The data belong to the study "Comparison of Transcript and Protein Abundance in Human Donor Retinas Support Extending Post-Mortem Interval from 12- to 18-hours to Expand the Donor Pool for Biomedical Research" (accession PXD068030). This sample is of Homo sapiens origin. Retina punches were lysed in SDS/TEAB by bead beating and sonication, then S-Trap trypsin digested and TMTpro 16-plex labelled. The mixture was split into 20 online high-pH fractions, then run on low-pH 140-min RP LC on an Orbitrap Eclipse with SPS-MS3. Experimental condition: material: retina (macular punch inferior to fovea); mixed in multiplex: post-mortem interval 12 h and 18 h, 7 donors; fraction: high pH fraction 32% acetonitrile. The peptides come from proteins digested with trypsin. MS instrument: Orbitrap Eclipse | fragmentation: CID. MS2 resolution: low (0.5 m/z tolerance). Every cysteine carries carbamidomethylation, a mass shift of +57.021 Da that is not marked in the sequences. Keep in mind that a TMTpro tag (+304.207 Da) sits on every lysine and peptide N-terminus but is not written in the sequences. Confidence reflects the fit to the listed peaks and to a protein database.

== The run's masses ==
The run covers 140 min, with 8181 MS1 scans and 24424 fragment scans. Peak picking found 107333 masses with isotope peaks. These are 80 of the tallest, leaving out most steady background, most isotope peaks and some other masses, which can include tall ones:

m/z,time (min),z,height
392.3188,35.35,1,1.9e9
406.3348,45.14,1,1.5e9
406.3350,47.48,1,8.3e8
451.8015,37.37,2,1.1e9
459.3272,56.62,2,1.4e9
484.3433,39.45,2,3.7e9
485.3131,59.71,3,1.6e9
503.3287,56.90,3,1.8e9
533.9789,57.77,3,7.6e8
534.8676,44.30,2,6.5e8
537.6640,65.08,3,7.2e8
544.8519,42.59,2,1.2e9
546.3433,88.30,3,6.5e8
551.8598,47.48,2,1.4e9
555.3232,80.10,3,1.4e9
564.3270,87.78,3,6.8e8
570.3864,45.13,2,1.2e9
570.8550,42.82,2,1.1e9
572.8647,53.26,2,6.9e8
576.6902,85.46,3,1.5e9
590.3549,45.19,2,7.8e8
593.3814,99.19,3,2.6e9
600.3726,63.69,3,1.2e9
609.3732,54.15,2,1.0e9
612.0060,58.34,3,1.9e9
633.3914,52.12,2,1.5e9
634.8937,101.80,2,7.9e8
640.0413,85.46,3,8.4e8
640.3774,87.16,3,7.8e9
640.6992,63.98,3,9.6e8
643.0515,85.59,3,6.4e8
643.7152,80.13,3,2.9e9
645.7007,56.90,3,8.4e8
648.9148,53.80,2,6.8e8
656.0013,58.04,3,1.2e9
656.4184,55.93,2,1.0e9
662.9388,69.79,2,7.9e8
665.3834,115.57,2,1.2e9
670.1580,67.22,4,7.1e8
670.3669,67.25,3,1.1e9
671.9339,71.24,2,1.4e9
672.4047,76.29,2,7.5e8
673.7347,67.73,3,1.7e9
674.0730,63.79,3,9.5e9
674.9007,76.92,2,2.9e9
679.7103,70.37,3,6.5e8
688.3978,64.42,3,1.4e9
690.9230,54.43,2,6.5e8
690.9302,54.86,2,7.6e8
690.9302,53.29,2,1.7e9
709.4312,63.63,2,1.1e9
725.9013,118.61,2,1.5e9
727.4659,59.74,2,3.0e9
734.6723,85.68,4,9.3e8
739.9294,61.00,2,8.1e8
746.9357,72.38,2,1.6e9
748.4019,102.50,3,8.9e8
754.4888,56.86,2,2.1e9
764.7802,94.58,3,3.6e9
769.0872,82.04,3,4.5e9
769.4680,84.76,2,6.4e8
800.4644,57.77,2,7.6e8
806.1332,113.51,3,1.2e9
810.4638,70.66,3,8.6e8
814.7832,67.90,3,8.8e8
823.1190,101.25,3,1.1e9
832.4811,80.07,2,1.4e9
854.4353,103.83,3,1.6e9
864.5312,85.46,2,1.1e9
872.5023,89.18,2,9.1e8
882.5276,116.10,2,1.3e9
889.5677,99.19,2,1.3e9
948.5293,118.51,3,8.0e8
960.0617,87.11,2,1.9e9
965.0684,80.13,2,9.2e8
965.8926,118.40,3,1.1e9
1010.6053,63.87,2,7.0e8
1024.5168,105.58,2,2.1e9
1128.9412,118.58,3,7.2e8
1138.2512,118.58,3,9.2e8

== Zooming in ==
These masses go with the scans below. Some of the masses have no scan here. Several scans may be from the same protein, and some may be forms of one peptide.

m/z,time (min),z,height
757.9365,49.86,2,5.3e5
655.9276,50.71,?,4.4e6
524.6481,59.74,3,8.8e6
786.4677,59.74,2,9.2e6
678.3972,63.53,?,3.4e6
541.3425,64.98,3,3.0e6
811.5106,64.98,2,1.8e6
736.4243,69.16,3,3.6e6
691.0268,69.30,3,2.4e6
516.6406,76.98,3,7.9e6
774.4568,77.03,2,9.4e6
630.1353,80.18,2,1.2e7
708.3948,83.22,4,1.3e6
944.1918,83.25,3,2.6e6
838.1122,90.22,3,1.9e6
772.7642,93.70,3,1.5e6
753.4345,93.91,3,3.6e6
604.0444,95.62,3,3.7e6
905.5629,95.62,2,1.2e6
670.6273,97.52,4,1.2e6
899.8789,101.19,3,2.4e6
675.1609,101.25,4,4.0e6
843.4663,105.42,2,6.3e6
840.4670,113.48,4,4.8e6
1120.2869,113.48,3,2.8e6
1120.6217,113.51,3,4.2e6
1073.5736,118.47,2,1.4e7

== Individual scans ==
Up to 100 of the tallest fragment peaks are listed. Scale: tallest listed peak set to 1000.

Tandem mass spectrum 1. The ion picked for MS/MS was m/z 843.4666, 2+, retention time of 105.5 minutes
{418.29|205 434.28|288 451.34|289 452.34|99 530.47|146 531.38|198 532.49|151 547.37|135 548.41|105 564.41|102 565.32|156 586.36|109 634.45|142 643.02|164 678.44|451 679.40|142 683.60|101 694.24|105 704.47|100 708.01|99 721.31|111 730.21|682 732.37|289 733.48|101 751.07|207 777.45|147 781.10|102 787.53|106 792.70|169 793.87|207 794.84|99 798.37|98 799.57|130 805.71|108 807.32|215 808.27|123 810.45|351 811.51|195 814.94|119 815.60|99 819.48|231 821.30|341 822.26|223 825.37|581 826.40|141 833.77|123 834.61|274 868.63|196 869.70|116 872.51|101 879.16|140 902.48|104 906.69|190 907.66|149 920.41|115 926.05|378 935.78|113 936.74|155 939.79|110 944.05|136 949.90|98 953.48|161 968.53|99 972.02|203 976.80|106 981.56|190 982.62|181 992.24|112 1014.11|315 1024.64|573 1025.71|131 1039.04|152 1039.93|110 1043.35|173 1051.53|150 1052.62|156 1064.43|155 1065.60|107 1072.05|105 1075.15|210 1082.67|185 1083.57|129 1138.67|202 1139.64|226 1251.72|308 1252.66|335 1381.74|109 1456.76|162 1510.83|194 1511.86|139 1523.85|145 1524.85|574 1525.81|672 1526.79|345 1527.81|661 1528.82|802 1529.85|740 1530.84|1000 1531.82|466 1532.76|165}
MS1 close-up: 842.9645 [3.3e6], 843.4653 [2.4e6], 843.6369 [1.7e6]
Fragment annotation: 704.47 [y5], 1051.53 [y8], 1138.67 [y9], 1251.72 [y10], 434.28 [b1], 547.37 [b2], 634.45 [b3], 721.31 [b4], 868.63 [b5], 981.56 [b6], 1082.67 [b7], 1381.74 [b9], 1510.83 [b10], 869.70 [b5 isotope], 1083.57 [b7 isotope], 1511.86 [b10 isotope]
First choice: ELSSFLTWLER as its M+1 isotope (90%)
From: Nesprin-1 (SYNE1, Q8NF91)

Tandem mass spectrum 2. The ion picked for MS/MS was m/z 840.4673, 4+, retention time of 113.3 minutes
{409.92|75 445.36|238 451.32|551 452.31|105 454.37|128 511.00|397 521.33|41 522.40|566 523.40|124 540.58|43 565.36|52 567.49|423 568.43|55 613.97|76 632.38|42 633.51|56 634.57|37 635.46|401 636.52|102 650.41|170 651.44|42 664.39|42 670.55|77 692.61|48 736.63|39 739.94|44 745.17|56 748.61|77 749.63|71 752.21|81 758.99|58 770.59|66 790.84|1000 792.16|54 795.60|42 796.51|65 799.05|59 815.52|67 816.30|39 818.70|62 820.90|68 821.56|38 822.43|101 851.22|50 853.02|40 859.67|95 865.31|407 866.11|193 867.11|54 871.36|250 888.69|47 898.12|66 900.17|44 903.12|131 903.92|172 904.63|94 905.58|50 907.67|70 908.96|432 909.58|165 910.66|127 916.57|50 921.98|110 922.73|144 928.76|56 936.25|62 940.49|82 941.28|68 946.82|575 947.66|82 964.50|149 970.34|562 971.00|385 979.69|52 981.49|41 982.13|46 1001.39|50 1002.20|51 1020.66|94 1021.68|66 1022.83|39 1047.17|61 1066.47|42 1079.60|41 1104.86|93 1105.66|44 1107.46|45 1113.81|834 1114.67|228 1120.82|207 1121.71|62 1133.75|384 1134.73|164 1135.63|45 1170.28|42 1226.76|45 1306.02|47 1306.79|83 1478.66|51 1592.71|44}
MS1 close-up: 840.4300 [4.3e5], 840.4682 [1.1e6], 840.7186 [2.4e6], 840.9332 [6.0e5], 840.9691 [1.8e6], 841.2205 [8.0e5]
Fragment annotation: 451.32 [y1], 522.40 [y2], 635.46 [y3], 748.61 [y4], 936.25 [y13²⁺], 1113.81 [y16²⁺], 1170.28 [y17²⁺], 1226.76 [y18²⁺], 565.36 [b2], 664.39 [b3], 907.67 [b6], 454.37 [b6²⁺], 1020.66 [b7], 511.00 [b7²⁺], 1133.75 [b8], 567.49 [b8²⁺], 795.60 [b12²⁺], 1047.17 [b16²⁺], 1120.82 [b17²⁺], 859.67 [y5-H2O], 1104.86 [y16-H2O²⁺], 452.31 [y1 isotope], 523.40 [y2 isotope], 1021.68 [b7 isotope], 1134.73 [b8 isotope]
First choice: LFVATALLPEETETCLFNQEILAK (99%)
From: Nesprin-1 (SYNE1, Q8NF91)

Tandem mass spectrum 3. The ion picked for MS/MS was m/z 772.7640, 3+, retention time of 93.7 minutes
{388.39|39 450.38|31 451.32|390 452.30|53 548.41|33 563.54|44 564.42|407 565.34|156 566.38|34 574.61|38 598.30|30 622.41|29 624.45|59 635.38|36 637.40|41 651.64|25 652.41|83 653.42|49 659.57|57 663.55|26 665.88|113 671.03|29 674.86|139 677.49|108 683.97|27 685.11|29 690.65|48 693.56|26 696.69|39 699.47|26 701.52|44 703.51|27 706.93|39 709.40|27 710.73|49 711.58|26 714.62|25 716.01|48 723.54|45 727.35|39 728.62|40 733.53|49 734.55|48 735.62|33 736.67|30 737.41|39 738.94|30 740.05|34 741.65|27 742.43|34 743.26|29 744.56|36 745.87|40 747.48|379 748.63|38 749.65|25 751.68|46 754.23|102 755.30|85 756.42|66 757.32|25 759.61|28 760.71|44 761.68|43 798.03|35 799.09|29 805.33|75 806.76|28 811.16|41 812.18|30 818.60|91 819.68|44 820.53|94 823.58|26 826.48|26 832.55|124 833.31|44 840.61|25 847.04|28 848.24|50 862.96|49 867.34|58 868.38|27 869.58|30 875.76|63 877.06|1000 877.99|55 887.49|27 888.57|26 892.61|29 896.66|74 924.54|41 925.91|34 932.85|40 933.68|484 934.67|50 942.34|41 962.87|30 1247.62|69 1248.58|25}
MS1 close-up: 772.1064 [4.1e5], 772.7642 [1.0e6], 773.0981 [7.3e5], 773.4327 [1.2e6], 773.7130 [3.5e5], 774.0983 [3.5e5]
Fragment annotation: 451.32 [y1], 564.42 [y2], 677.49 [y3], 1247.62 [b7], 674.86 [b8²⁺], 820.53 [b10²⁺], 877.06 [b11²⁺], 933.68 [b12²⁺], 665.88 [b8-H2O²⁺], 747.48 [b9-H2O²⁺], 565.34 [y2 isotope], 1248.58 [b7 isotope]
First choice: FFEQYEVTYQILK (90%)
From: Nesprin-1 (SYNE1, Q8NF91)

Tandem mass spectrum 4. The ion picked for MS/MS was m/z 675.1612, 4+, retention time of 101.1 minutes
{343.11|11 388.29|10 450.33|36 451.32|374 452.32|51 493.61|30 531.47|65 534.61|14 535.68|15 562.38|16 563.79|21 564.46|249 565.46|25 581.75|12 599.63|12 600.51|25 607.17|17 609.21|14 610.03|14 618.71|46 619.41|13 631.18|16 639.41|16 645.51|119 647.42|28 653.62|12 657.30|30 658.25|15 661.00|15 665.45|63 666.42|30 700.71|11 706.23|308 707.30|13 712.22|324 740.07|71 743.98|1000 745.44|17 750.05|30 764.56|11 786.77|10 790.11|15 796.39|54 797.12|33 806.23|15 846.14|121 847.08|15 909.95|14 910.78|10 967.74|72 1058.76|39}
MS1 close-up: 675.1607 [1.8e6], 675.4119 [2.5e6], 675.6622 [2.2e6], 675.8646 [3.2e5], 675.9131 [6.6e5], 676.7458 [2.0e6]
Fragment annotation: 451.32 [y1], 564.46 [y2], 665.45 [y3], 740.07 [b8²⁺], 796.39 [b9²⁺], 846.14 [b10²⁺], 967.74 [b12²⁺], 647.42 [y3-H2O], 1058.76 [b14-H2O²⁺], 452.32 [y1 isotope], 565.46 [y2 isotope], 666.42 [y3 isotope]
First choice: EKGEALLELVQDVTLK (99%)
From: Nesprin-1 (SYNE1, Q8NF91)

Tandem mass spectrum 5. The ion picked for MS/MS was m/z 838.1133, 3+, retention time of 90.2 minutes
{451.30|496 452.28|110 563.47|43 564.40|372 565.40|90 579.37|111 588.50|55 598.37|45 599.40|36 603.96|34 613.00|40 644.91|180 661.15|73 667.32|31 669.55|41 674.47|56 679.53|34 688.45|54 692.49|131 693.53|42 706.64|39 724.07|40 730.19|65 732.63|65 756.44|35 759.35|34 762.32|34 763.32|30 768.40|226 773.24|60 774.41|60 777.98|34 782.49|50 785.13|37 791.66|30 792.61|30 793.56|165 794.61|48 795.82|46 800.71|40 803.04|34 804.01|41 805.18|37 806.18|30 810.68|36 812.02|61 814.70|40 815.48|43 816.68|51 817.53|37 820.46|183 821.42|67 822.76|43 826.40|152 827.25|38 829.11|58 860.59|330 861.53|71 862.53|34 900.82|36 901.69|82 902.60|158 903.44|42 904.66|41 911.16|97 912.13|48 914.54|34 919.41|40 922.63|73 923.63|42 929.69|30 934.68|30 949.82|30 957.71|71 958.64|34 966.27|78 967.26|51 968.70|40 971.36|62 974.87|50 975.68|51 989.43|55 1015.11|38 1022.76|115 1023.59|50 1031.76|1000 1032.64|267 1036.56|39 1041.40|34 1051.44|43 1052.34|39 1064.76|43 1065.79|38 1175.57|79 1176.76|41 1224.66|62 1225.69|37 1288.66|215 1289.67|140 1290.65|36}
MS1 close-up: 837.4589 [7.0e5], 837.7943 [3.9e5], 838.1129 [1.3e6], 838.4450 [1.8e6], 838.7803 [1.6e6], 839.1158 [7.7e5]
Fragment annotation: 451.30 [y1], 564.40 [y2], 692.49 [y3], 793.56 [y4], 922.63 [y5], 1036.56 [y6], 1224.66 [y8], 815.48 [b4], 989.43 [b6], 1175.57 [b7], 1288.66 [b8], 644.91 [b8²⁺], 860.59 [b12²⁺], 911.16 [b13²⁺], 1031.76 [b15²⁺], 902.60 [b5 or b13-NH3²⁺], 1022.76 [b15-H2O²⁺ or y15-NH3²⁺], 565.40 [y2 isotope], 693.53 [y3 isotope], 794.61 [y4 isotope], 923.63 [y5 isotope], 1176.76 [b7 isotope], 1225.69 [y8 isotope], 1289.67 [b8 isotope]
First choice: FSEFSSWISTNETQLK (99%)
From: Nesprin-1 (SYNE1, Q8NF91)

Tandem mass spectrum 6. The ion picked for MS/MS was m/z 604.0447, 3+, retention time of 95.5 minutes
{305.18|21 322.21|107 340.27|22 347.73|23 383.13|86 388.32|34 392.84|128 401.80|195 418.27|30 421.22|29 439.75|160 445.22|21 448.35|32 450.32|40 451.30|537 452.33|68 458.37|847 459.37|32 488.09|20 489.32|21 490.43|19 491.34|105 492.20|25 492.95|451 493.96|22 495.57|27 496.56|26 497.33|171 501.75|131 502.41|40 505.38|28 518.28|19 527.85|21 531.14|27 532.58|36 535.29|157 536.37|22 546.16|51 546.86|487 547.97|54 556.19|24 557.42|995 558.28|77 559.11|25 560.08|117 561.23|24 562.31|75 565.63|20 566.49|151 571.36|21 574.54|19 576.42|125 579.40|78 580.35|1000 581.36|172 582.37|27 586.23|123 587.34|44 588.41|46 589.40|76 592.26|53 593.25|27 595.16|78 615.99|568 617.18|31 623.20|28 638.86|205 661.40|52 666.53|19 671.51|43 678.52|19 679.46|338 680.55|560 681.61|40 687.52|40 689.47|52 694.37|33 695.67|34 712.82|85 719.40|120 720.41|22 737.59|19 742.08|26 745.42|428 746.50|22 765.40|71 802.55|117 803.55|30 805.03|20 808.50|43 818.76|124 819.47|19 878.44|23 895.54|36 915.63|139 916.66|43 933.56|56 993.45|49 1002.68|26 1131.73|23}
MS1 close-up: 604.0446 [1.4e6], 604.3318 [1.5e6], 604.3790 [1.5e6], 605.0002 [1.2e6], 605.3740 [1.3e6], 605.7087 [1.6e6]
Fragment annotation: 451.30 [y1], 580.35 [y2], 679.46 [y3], 808.50 [y4], 895.54 [y5], 448.35 [y5²⁺], 489.32 [b2], 588.41 [b3], 689.47 [b4], 802.55 [b5], 401.80 [b5²⁺], 915.63 [b6], 458.37 [b6²⁺], 1002.68 [b7], 501.75 [b7²⁺], 1131.73 [b8], 566.49 [b8²⁺], 615.99 [b9²⁺], 680.55 [b10²⁺], 392.84 [b5-H2O²⁺], 492.95 [b7-H2O²⁺], 557.42 [b8-H2O²⁺], 439.75 [y5-NH3²⁺ or y5-H2O²⁺], 452.33 [y1 isotope], 581.36 [y2 isotope], 803.55 [b5 isotope], 916.66 [b6 isotope]
First choice: ALVTLLSEVEK (99%)
From: Nesprin-1 (SYNE1, Q8NF91)

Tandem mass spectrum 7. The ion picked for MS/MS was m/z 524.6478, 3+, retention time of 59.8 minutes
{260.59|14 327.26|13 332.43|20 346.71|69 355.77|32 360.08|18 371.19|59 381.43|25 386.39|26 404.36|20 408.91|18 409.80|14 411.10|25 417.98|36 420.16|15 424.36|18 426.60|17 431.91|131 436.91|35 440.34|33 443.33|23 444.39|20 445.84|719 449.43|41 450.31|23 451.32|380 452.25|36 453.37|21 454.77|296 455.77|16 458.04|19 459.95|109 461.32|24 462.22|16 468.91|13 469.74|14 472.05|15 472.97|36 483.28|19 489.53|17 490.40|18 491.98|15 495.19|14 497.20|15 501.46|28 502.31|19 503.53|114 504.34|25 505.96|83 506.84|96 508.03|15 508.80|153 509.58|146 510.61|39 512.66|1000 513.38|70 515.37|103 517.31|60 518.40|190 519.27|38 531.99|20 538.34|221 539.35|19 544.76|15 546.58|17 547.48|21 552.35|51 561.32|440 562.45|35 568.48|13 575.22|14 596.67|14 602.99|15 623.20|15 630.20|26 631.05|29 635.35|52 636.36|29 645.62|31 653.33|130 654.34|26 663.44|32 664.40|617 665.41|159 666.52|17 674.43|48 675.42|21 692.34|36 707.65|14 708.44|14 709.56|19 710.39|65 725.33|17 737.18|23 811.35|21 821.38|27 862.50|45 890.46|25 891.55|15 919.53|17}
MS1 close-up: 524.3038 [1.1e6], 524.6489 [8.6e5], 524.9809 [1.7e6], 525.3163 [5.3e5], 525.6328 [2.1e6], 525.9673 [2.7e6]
Fragment annotation: 451.32 [y1], 538.34 [y2], 653.33 [y3], 710.39 [y4], 355.77 [y4²⁺], 811.35 [y5], 454.77 [y6²⁺], 517.31 [b2], 664.40 [b3], 862.50 [b5], 431.91 [b5²⁺], 561.32 [b8²⁺], 635.35 [y3-H2O], 445.84 [y6-H2O²⁺], 508.80 [b7-H2O²⁺], 452.25 [y1 isotope], 539.35 [y2 isotope], 654.34 [y3 isotope], 665.41 [b3 isotope]
First choice: VIFPTGDSK (99%)
From: DNA-directed RNA polymerase II subunit RPB1 (POLR2A, P24928)

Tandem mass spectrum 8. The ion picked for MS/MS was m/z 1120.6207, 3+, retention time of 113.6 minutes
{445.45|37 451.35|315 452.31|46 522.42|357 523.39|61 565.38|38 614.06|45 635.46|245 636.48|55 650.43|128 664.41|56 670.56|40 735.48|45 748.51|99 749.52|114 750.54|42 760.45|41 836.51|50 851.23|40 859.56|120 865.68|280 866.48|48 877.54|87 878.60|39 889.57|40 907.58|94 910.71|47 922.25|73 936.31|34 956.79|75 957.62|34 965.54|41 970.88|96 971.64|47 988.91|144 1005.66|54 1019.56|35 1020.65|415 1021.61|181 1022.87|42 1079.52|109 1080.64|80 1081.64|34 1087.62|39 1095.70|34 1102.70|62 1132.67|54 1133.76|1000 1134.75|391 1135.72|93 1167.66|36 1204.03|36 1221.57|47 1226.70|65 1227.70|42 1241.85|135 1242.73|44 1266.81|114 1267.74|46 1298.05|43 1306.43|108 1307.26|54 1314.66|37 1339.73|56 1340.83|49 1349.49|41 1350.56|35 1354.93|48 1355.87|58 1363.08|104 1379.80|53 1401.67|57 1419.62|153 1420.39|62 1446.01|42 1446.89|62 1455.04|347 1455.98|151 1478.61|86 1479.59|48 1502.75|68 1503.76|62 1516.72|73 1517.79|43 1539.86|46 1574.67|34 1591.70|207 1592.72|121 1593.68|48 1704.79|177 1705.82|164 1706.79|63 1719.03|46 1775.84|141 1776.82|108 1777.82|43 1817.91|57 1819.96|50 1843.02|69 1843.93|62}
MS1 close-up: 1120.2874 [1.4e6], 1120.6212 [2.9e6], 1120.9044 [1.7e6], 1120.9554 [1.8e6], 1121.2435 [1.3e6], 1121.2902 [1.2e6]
Fragment annotation: 451.35 [y1], 522.42 [y2], 635.46 [y3], 748.51 [y4], 877.54 [y5], 1005.66 [y6], 1266.81 [y8], 1379.80 [y9], 1539.86 [y10], 1226.70 [y18²⁺], 565.38 [b2], 664.41 [b3], 735.48 [b4], 836.51 [b5], 907.58 [b6], 1020.65 [b7], 1133.76 [b8], 1719.03 [b13], 1819.96 [b14], 910.71 [b14²⁺], 1241.85 [b19²⁺], 1306.43 [b20²⁺], 1363.08 [b21²⁺], 1419.62 [b22²⁺], 1455.04 [b23²⁺], 859.56 [y5-H2O], 1102.70 [y7-NH3], 889.57 [b6-H2O], 452.31 [y1 isotope], 523.39 [y2 isotope], 878.60 [y5 isotope], 1021.61 [b7 isotope], 1134.75 [b8 isotope], 1267.74 [y8 isotope]
First choice: LFVATALLPEETETCLFNQEILAK as its M+1 isotope (99%)
From: Nesprin-1 (SYNE1, Q8NF91)

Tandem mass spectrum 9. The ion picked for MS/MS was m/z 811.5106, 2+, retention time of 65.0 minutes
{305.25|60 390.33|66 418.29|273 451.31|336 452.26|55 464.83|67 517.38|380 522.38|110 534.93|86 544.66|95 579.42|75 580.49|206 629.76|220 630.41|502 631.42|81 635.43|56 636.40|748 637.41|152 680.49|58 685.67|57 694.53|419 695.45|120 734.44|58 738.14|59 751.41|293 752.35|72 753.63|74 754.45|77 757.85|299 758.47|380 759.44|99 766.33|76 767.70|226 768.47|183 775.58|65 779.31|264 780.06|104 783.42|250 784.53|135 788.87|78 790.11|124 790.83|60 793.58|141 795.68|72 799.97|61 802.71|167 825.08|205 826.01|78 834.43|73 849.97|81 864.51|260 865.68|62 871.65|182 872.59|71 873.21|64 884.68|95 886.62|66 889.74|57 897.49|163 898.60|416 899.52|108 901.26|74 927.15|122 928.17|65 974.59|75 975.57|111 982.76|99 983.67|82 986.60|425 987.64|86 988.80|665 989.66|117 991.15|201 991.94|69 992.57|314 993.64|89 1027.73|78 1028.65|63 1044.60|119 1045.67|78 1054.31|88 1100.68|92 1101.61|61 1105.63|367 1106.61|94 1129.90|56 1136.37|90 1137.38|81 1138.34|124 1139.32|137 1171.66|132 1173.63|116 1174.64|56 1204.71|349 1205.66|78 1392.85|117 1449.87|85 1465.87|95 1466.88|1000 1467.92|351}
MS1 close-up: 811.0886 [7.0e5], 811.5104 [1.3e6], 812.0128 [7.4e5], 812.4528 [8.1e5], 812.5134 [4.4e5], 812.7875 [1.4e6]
Fragment annotation: 451.31 [y1], 522.38 [y2], 636.40 [y3], 751.41 [y4], 864.51 [y5], 992.57 [y6], 1105.63 [y7], 1204.71 [y8], 418.29 [b1], 517.38 [b2], 630.41 [b3], 758.47 [b4], 871.65 [b5], 986.60 [b6], 1100.68 [b7], 1171.66 [b8], 734.44 [y4-NH3], 974.59 [y6-H2O], 975.57 [y6-NH3], 390.33 [a1], 802.71 [p-H2O²⁺], 452.26 [y1 isotope], 631.42 [b3 isotope], 637.41 [y3 isotope], 752.35 [y4 isotope], 759.44 [b4 isotope], 865.68 [y5 isotope], 872.59 [b5 isotope], 987.64 [b6 isotope], 993.64 [y6 isotope], 1101.61 [b7 isotope], 1106.61 [y7 isotope], 1205.66 [y8 isotope]
First choice: LVLQIDNAK (99%)
From: Keratin, type I cuticular Ha6 (KRT36, O76013) (or a close relative), a common contaminant

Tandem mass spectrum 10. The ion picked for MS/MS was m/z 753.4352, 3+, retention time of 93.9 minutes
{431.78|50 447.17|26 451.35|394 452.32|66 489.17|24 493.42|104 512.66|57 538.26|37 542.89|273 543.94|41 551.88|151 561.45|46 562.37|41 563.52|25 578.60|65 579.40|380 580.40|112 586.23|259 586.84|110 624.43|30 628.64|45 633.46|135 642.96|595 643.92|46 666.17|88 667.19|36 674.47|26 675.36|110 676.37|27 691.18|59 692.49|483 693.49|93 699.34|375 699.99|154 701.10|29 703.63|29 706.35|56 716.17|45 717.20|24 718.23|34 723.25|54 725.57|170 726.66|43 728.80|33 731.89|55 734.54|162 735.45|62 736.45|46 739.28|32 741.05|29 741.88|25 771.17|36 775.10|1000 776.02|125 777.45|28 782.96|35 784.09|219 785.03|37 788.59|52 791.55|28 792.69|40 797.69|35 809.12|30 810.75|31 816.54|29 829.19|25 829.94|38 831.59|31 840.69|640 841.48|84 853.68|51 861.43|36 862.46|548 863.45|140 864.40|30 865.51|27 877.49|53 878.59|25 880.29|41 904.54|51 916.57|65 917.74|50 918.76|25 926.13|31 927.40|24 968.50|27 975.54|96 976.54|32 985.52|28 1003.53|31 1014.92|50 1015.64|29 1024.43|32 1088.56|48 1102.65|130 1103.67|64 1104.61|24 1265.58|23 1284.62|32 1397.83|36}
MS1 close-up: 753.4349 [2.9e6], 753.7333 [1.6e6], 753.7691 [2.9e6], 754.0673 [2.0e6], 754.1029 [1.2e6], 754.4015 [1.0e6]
Fragment annotation: 451.35 [y1], 579.40 [y2], 692.49 [y3], 791.55 [y4], 675.36 [b3], 788.59 [b4], 916.57 [b5], 1003.53 [b6], 1102.65 [b7], 551.88 [b7²⁺], 633.46 [b8²⁺], 734.54 [b10²⁺], 784.09 [b11²⁺], 840.69 [b12²⁺], 674.47 [y3-H2O], 542.89 [b7-H2O²⁺], 725.57 [b10-H2O²⁺], 775.10 [b11-H2O²⁺], 975.54 [y6-H2O or a6], 452.32 [y1 isotope], 580.40 [y2 isotope], 676.37 [b3 isotope], 693.49 [y3 isotope], 1103.67 [b7 isotope]
First choice: LQELQSVYDSVLQK (99%)
From: Nesprin-1 (SYNE1, Q8NF91)

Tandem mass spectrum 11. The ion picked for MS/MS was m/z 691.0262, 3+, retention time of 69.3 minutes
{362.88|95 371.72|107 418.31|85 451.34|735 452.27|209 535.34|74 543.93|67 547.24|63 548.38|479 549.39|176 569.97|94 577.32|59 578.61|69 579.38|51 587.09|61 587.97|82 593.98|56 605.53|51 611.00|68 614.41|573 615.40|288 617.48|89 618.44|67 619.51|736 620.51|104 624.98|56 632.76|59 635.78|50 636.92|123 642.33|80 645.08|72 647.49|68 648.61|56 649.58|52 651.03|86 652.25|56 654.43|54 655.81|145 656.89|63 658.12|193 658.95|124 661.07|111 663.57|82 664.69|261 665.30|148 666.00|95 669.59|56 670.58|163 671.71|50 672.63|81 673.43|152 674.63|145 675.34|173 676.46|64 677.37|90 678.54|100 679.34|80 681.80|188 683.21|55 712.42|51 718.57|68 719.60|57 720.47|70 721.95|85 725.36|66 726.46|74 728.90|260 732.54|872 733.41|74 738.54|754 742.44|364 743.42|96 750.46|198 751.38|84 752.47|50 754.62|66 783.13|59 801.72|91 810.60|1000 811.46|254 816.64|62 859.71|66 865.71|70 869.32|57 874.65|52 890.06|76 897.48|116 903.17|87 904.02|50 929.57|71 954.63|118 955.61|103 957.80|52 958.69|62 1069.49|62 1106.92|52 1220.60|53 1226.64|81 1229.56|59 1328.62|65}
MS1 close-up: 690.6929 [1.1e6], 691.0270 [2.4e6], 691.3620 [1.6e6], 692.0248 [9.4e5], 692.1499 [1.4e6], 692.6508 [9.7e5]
Fragment annotation: 451.34 [y1], 614.41 [y2], 742.44 [y3], 371.72 [y3²⁺], 661.07 [y8²⁺], 750.46 [b4], 897.48 [b5], 954.63 [b6], 1069.49 [b7], 535.34 [b7²⁺], 1229.56 [b8], 1328.62 [b9], 664.69 [b9²⁺], 728.90 [b10²⁺], 810.60 [b11²⁺], 655.81 [b9-H2O²⁺], 452.27 [y1 isotope], 743.42 [y3 isotope], 751.38 [b4 isotope]
First choice: MLSNFGDCVQYK as its M+1 isotope (99%)
From: Nesprin-1 (SYNE1, Q8NF91)

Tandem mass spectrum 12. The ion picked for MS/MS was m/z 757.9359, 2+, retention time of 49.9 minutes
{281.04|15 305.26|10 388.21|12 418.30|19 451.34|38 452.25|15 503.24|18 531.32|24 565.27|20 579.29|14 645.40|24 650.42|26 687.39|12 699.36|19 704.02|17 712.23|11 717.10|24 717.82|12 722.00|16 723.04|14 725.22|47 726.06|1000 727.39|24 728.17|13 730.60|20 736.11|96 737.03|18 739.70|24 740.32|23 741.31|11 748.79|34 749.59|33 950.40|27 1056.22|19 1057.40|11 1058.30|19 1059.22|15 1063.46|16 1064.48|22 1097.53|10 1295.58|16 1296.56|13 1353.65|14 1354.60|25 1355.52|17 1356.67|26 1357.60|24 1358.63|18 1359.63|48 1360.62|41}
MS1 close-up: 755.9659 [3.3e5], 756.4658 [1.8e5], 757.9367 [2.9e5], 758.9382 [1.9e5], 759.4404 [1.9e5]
Fragment annotation: 451.34 [y1], 650.42 [y3], 950.40 [y5], 1064.48 [b6], 748.79 [p-H2O²⁺]
First choice: M[Oxidation]IWNAQK (70%)
From: DNA-directed RNA polymerase II subunit RPB1 (POLR2A, P24928), if the peptide is right

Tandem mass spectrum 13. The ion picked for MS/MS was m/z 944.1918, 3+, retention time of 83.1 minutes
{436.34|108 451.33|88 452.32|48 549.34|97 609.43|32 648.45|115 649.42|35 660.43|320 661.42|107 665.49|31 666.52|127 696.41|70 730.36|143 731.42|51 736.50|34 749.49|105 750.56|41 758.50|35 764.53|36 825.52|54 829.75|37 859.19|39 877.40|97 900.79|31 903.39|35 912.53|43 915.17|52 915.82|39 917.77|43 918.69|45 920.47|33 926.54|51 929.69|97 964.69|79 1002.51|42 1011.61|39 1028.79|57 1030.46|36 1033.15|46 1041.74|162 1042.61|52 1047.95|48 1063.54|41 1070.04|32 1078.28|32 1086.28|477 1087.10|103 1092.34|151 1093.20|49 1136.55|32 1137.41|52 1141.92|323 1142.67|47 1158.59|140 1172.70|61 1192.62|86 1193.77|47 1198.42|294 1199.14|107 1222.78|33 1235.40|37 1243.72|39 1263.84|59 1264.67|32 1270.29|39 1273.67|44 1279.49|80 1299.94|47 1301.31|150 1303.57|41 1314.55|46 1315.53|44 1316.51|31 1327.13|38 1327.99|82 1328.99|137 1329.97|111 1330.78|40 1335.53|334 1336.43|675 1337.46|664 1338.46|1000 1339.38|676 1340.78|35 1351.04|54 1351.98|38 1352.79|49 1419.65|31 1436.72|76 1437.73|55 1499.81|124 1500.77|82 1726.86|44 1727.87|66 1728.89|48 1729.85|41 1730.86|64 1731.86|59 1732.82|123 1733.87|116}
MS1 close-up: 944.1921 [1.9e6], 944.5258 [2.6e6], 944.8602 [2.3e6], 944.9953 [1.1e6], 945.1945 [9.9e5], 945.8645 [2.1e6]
Fragment annotation: 660.43 [y6], 1002.51 [y9], 1172.70 [y11], 1499.81 [y14], 1041.74 [y19²⁺], 1092.34 [y20²⁺], 1141.92 [y21²⁺], 1198.42 [y22²⁺], 436.34 [b1], 549.34 [b2], 648.45 [b3], 749.49 [b4], 666.52 [b9²⁺], 764.53 [b11²⁺], 915.17 [b14²⁺], 964.69 [b15²⁺], 1028.79 [b16²⁺], 1086.28 [b17²⁺], 1243.72 [b20²⁺], 1279.49 [b21²⁺], 1328.99 [b22²⁺], 1158.59 [b8-NH3], 649.42 [b3 isotope], 661.42 [y6 isotope], 1500.77 [y14 isotope]
First choice: MIVTPQSNRPVMGIVQDTLTAVR (99%)
From: DNA-directed RNA polymerase II subunit RPB1 (POLR2A, P24928)

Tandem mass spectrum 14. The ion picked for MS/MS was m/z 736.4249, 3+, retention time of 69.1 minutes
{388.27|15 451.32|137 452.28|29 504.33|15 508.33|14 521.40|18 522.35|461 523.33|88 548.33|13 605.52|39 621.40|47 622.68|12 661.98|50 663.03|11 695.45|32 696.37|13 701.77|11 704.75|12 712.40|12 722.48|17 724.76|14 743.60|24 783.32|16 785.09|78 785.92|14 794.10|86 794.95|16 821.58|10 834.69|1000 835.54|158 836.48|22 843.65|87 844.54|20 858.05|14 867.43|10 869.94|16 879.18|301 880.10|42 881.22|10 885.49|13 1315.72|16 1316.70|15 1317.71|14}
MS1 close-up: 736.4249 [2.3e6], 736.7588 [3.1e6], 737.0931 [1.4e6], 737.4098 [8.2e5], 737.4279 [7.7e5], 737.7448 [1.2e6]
Fragment annotation: 451.32 [y1], 522.35 [y2], 695.45 [b4], 605.52 [b10²⁺], 661.98 [b11²⁺], 743.60 [b12²⁺], 794.10 [b13²⁺], 843.65 [b14²⁺], 879.18 [b15²⁺], 785.09 [b13-H2O²⁺], 834.69 [b14-H2O²⁺], 452.28 [y1 isotope], 523.33 [y2 isotope], 696.37 [b4 isotope]
First choice: TAAFPSSSGVIYTVAK (99%)
From: Nesprin-1 (SYNE1, Q8NF91)

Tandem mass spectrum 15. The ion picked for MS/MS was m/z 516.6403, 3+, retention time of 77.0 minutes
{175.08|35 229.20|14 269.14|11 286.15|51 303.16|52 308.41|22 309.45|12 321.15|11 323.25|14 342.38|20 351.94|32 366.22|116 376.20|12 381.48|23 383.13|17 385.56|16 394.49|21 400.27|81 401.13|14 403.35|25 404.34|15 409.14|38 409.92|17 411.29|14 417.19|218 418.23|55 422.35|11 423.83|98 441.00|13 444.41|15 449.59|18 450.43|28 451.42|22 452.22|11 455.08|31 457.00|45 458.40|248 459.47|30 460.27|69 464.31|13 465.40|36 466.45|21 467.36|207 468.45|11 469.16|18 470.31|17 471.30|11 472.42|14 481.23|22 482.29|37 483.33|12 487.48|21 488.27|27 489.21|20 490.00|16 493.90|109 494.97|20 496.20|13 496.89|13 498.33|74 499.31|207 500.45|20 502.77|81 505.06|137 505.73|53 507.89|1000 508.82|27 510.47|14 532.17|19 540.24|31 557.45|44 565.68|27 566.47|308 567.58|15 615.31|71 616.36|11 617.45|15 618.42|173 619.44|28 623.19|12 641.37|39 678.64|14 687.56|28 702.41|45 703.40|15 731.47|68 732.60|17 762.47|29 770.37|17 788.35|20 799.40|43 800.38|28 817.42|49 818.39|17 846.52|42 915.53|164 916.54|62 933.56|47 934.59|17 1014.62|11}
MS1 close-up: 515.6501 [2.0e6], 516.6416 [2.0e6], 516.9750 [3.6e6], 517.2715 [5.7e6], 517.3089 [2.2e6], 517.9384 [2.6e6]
Fragment annotation: 175.08 [y1], 303.16 [y2], 417.19 [y3], 615.31 [y5], 308.41 [y5²⁺], 702.41 [y6], 817.42 [y7], 409.14 [y7²⁺], 618.42 [b3], 731.47 [b4], 366.22 [b4²⁺], 846.52 [b5], 423.83 [b5²⁺], 933.56 [b6], 467.36 [b6²⁺], 566.47 [b8²⁺], 286.15 [y2-NH3], 499.31 [y4-NH3], 799.40 [y7-H2O], 915.53 [b6-H2O], 458.40 [b6-H2O²⁺], 507.89 [b7-H2O²⁺], 400.27 [y7-H2O²⁺ or y3-NH3], 500.45 [y4-NH3 isotope], 616.36 [y5 isotope], 619.44 [b3 isotope], 703.40 [y6 isotope], 732.60 [b4 isotope], 818.39 [y7 isotope], 916.54 [b6-H2O isotope], 934.59 [b6 isotope]
First choice: LSLLDSVVNQR (99%)
From: Nesprin-1 (SYNE1, Q8NF91)

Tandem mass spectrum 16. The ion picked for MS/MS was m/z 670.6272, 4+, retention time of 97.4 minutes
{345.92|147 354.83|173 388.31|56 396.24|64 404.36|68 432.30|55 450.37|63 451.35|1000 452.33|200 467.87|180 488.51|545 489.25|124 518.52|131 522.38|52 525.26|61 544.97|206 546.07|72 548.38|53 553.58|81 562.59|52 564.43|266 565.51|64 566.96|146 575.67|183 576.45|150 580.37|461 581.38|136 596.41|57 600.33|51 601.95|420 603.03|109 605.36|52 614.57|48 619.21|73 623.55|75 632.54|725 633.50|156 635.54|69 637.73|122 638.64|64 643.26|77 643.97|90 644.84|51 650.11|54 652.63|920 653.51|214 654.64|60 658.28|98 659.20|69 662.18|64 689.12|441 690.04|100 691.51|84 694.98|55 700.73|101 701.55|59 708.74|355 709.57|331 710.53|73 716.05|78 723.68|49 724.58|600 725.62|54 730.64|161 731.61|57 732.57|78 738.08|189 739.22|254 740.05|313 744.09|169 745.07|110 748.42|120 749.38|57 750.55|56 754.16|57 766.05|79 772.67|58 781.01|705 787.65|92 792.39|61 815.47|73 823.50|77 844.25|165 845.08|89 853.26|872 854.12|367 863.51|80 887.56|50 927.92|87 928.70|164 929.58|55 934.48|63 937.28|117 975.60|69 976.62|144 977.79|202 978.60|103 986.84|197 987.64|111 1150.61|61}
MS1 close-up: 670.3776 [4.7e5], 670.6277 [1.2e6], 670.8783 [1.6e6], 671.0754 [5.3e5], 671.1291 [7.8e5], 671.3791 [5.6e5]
Fragment annotation: 451.35 [y1], 580.37 [y2], 354.83 [y3²⁺], 975.60 [y6], 488.51 [y6²⁺], 544.97 [y7²⁺], 601.95 [y8²⁺], 652.63 [y9²⁺], 748.42 [b4], 934.48 [b5], 1150.61 [b7], 632.54 [b8²⁺], 689.12 [b9²⁺], 853.26 [b12²⁺], 937.28 [b14²⁺], 986.84 [b15²⁺], 691.51 [y3-NH3], 787.65 [b11-H2O²⁺], 977.79 [b15-H2O²⁺], 708.74 [y10²⁺ or y3], 452.33 [y1 isotope], 581.38 [y2 isotope], 749.38 [b4 isotope]
First choice: IDSQWTDLLTNIPAVQEK (99%)
From: Nesprin-1 (SYNE1, Q8NF91)

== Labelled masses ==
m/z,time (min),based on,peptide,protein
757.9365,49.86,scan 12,M[Oxidation]IWNAQK (uncertain),"POLR2A, if the peptide is right"
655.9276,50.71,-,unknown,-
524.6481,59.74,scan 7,VIFPTGDSK,POLR2A
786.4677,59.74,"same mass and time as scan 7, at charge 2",VIFPTGDSK,POLR2A
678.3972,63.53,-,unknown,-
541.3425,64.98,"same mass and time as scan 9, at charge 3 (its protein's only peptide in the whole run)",LVLQIDNAK,"KRT36 (or a close relative), a contaminant (rests on one peptide)"
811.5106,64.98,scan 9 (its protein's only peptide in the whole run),LVLQIDNAK,"KRT36 (or a close relative), a contaminant (rests on one peptide)"
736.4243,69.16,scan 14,TAAFPSSSGVIYTVAK,SYNE1
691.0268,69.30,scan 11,MLSNFGDCVQYK as its M+1 isotope,SYNE1
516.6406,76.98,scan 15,LSLLDSVVNQR,SYNE1
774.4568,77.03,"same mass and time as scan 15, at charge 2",LSLLDSVVNQR,SYNE1
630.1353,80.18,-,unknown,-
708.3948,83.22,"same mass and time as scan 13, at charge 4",MIVTPQSNRPVMGIVQDTLTAVR,POLR2A
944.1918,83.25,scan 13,MIVTPQSNRPVMGIVQDTLTAVR,POLR2A
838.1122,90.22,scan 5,FSEFSSWISTNETQLK,SYNE1
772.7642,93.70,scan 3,FFEQYEVTYQILK,SYNE1
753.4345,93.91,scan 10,LQELQSVYDSVLQK,SYNE1
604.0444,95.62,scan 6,ALVTLLSEVEK,SYNE1
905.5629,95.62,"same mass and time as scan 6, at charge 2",ALVTLLSEVEK,SYNE1
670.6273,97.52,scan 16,IDSQWTDLLTNIPAVQEK,SYNE1
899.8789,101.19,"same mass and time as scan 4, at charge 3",EKGEALLELVQDVTLK,SYNE1
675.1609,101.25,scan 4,EKGEALLELVQDVTLK,SYNE1
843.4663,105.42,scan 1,ELSSFLTWLER as its M+1 isotope,SYNE1
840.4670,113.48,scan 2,LFVATALLPEETETCLFNQEILAK,SYNE1
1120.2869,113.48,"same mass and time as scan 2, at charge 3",LFVATALLPEETETCLFNQEILAK,SYNE1
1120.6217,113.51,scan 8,LFVATALLPEETETCLFNQEILAK as its M+1 isotope,SYNE1
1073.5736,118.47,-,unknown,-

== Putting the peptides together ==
- Scans 1, 2, 3, 4, 5, 6, 8, 10, 11, 14, 15 and 16: 11 peptides of Nesprin-1 (SYNE1, Q8NF91). These scans cover residues 552-564, 1133-1148, 1216-1238, 1663-1673, 3878-3893, 4536-4549, 6401-6424, 6465-6475, 6884-6901 and 8021-8036 of its 8797 residues.
- Scans 7 and 13: 2 peptides of DNA-directed RNA polymerase II subunit RPB1 (POLR2A, P24928). These scans cover residues 524-546 and 968-976 of its 1970 residues. Scan 12 may belong here too.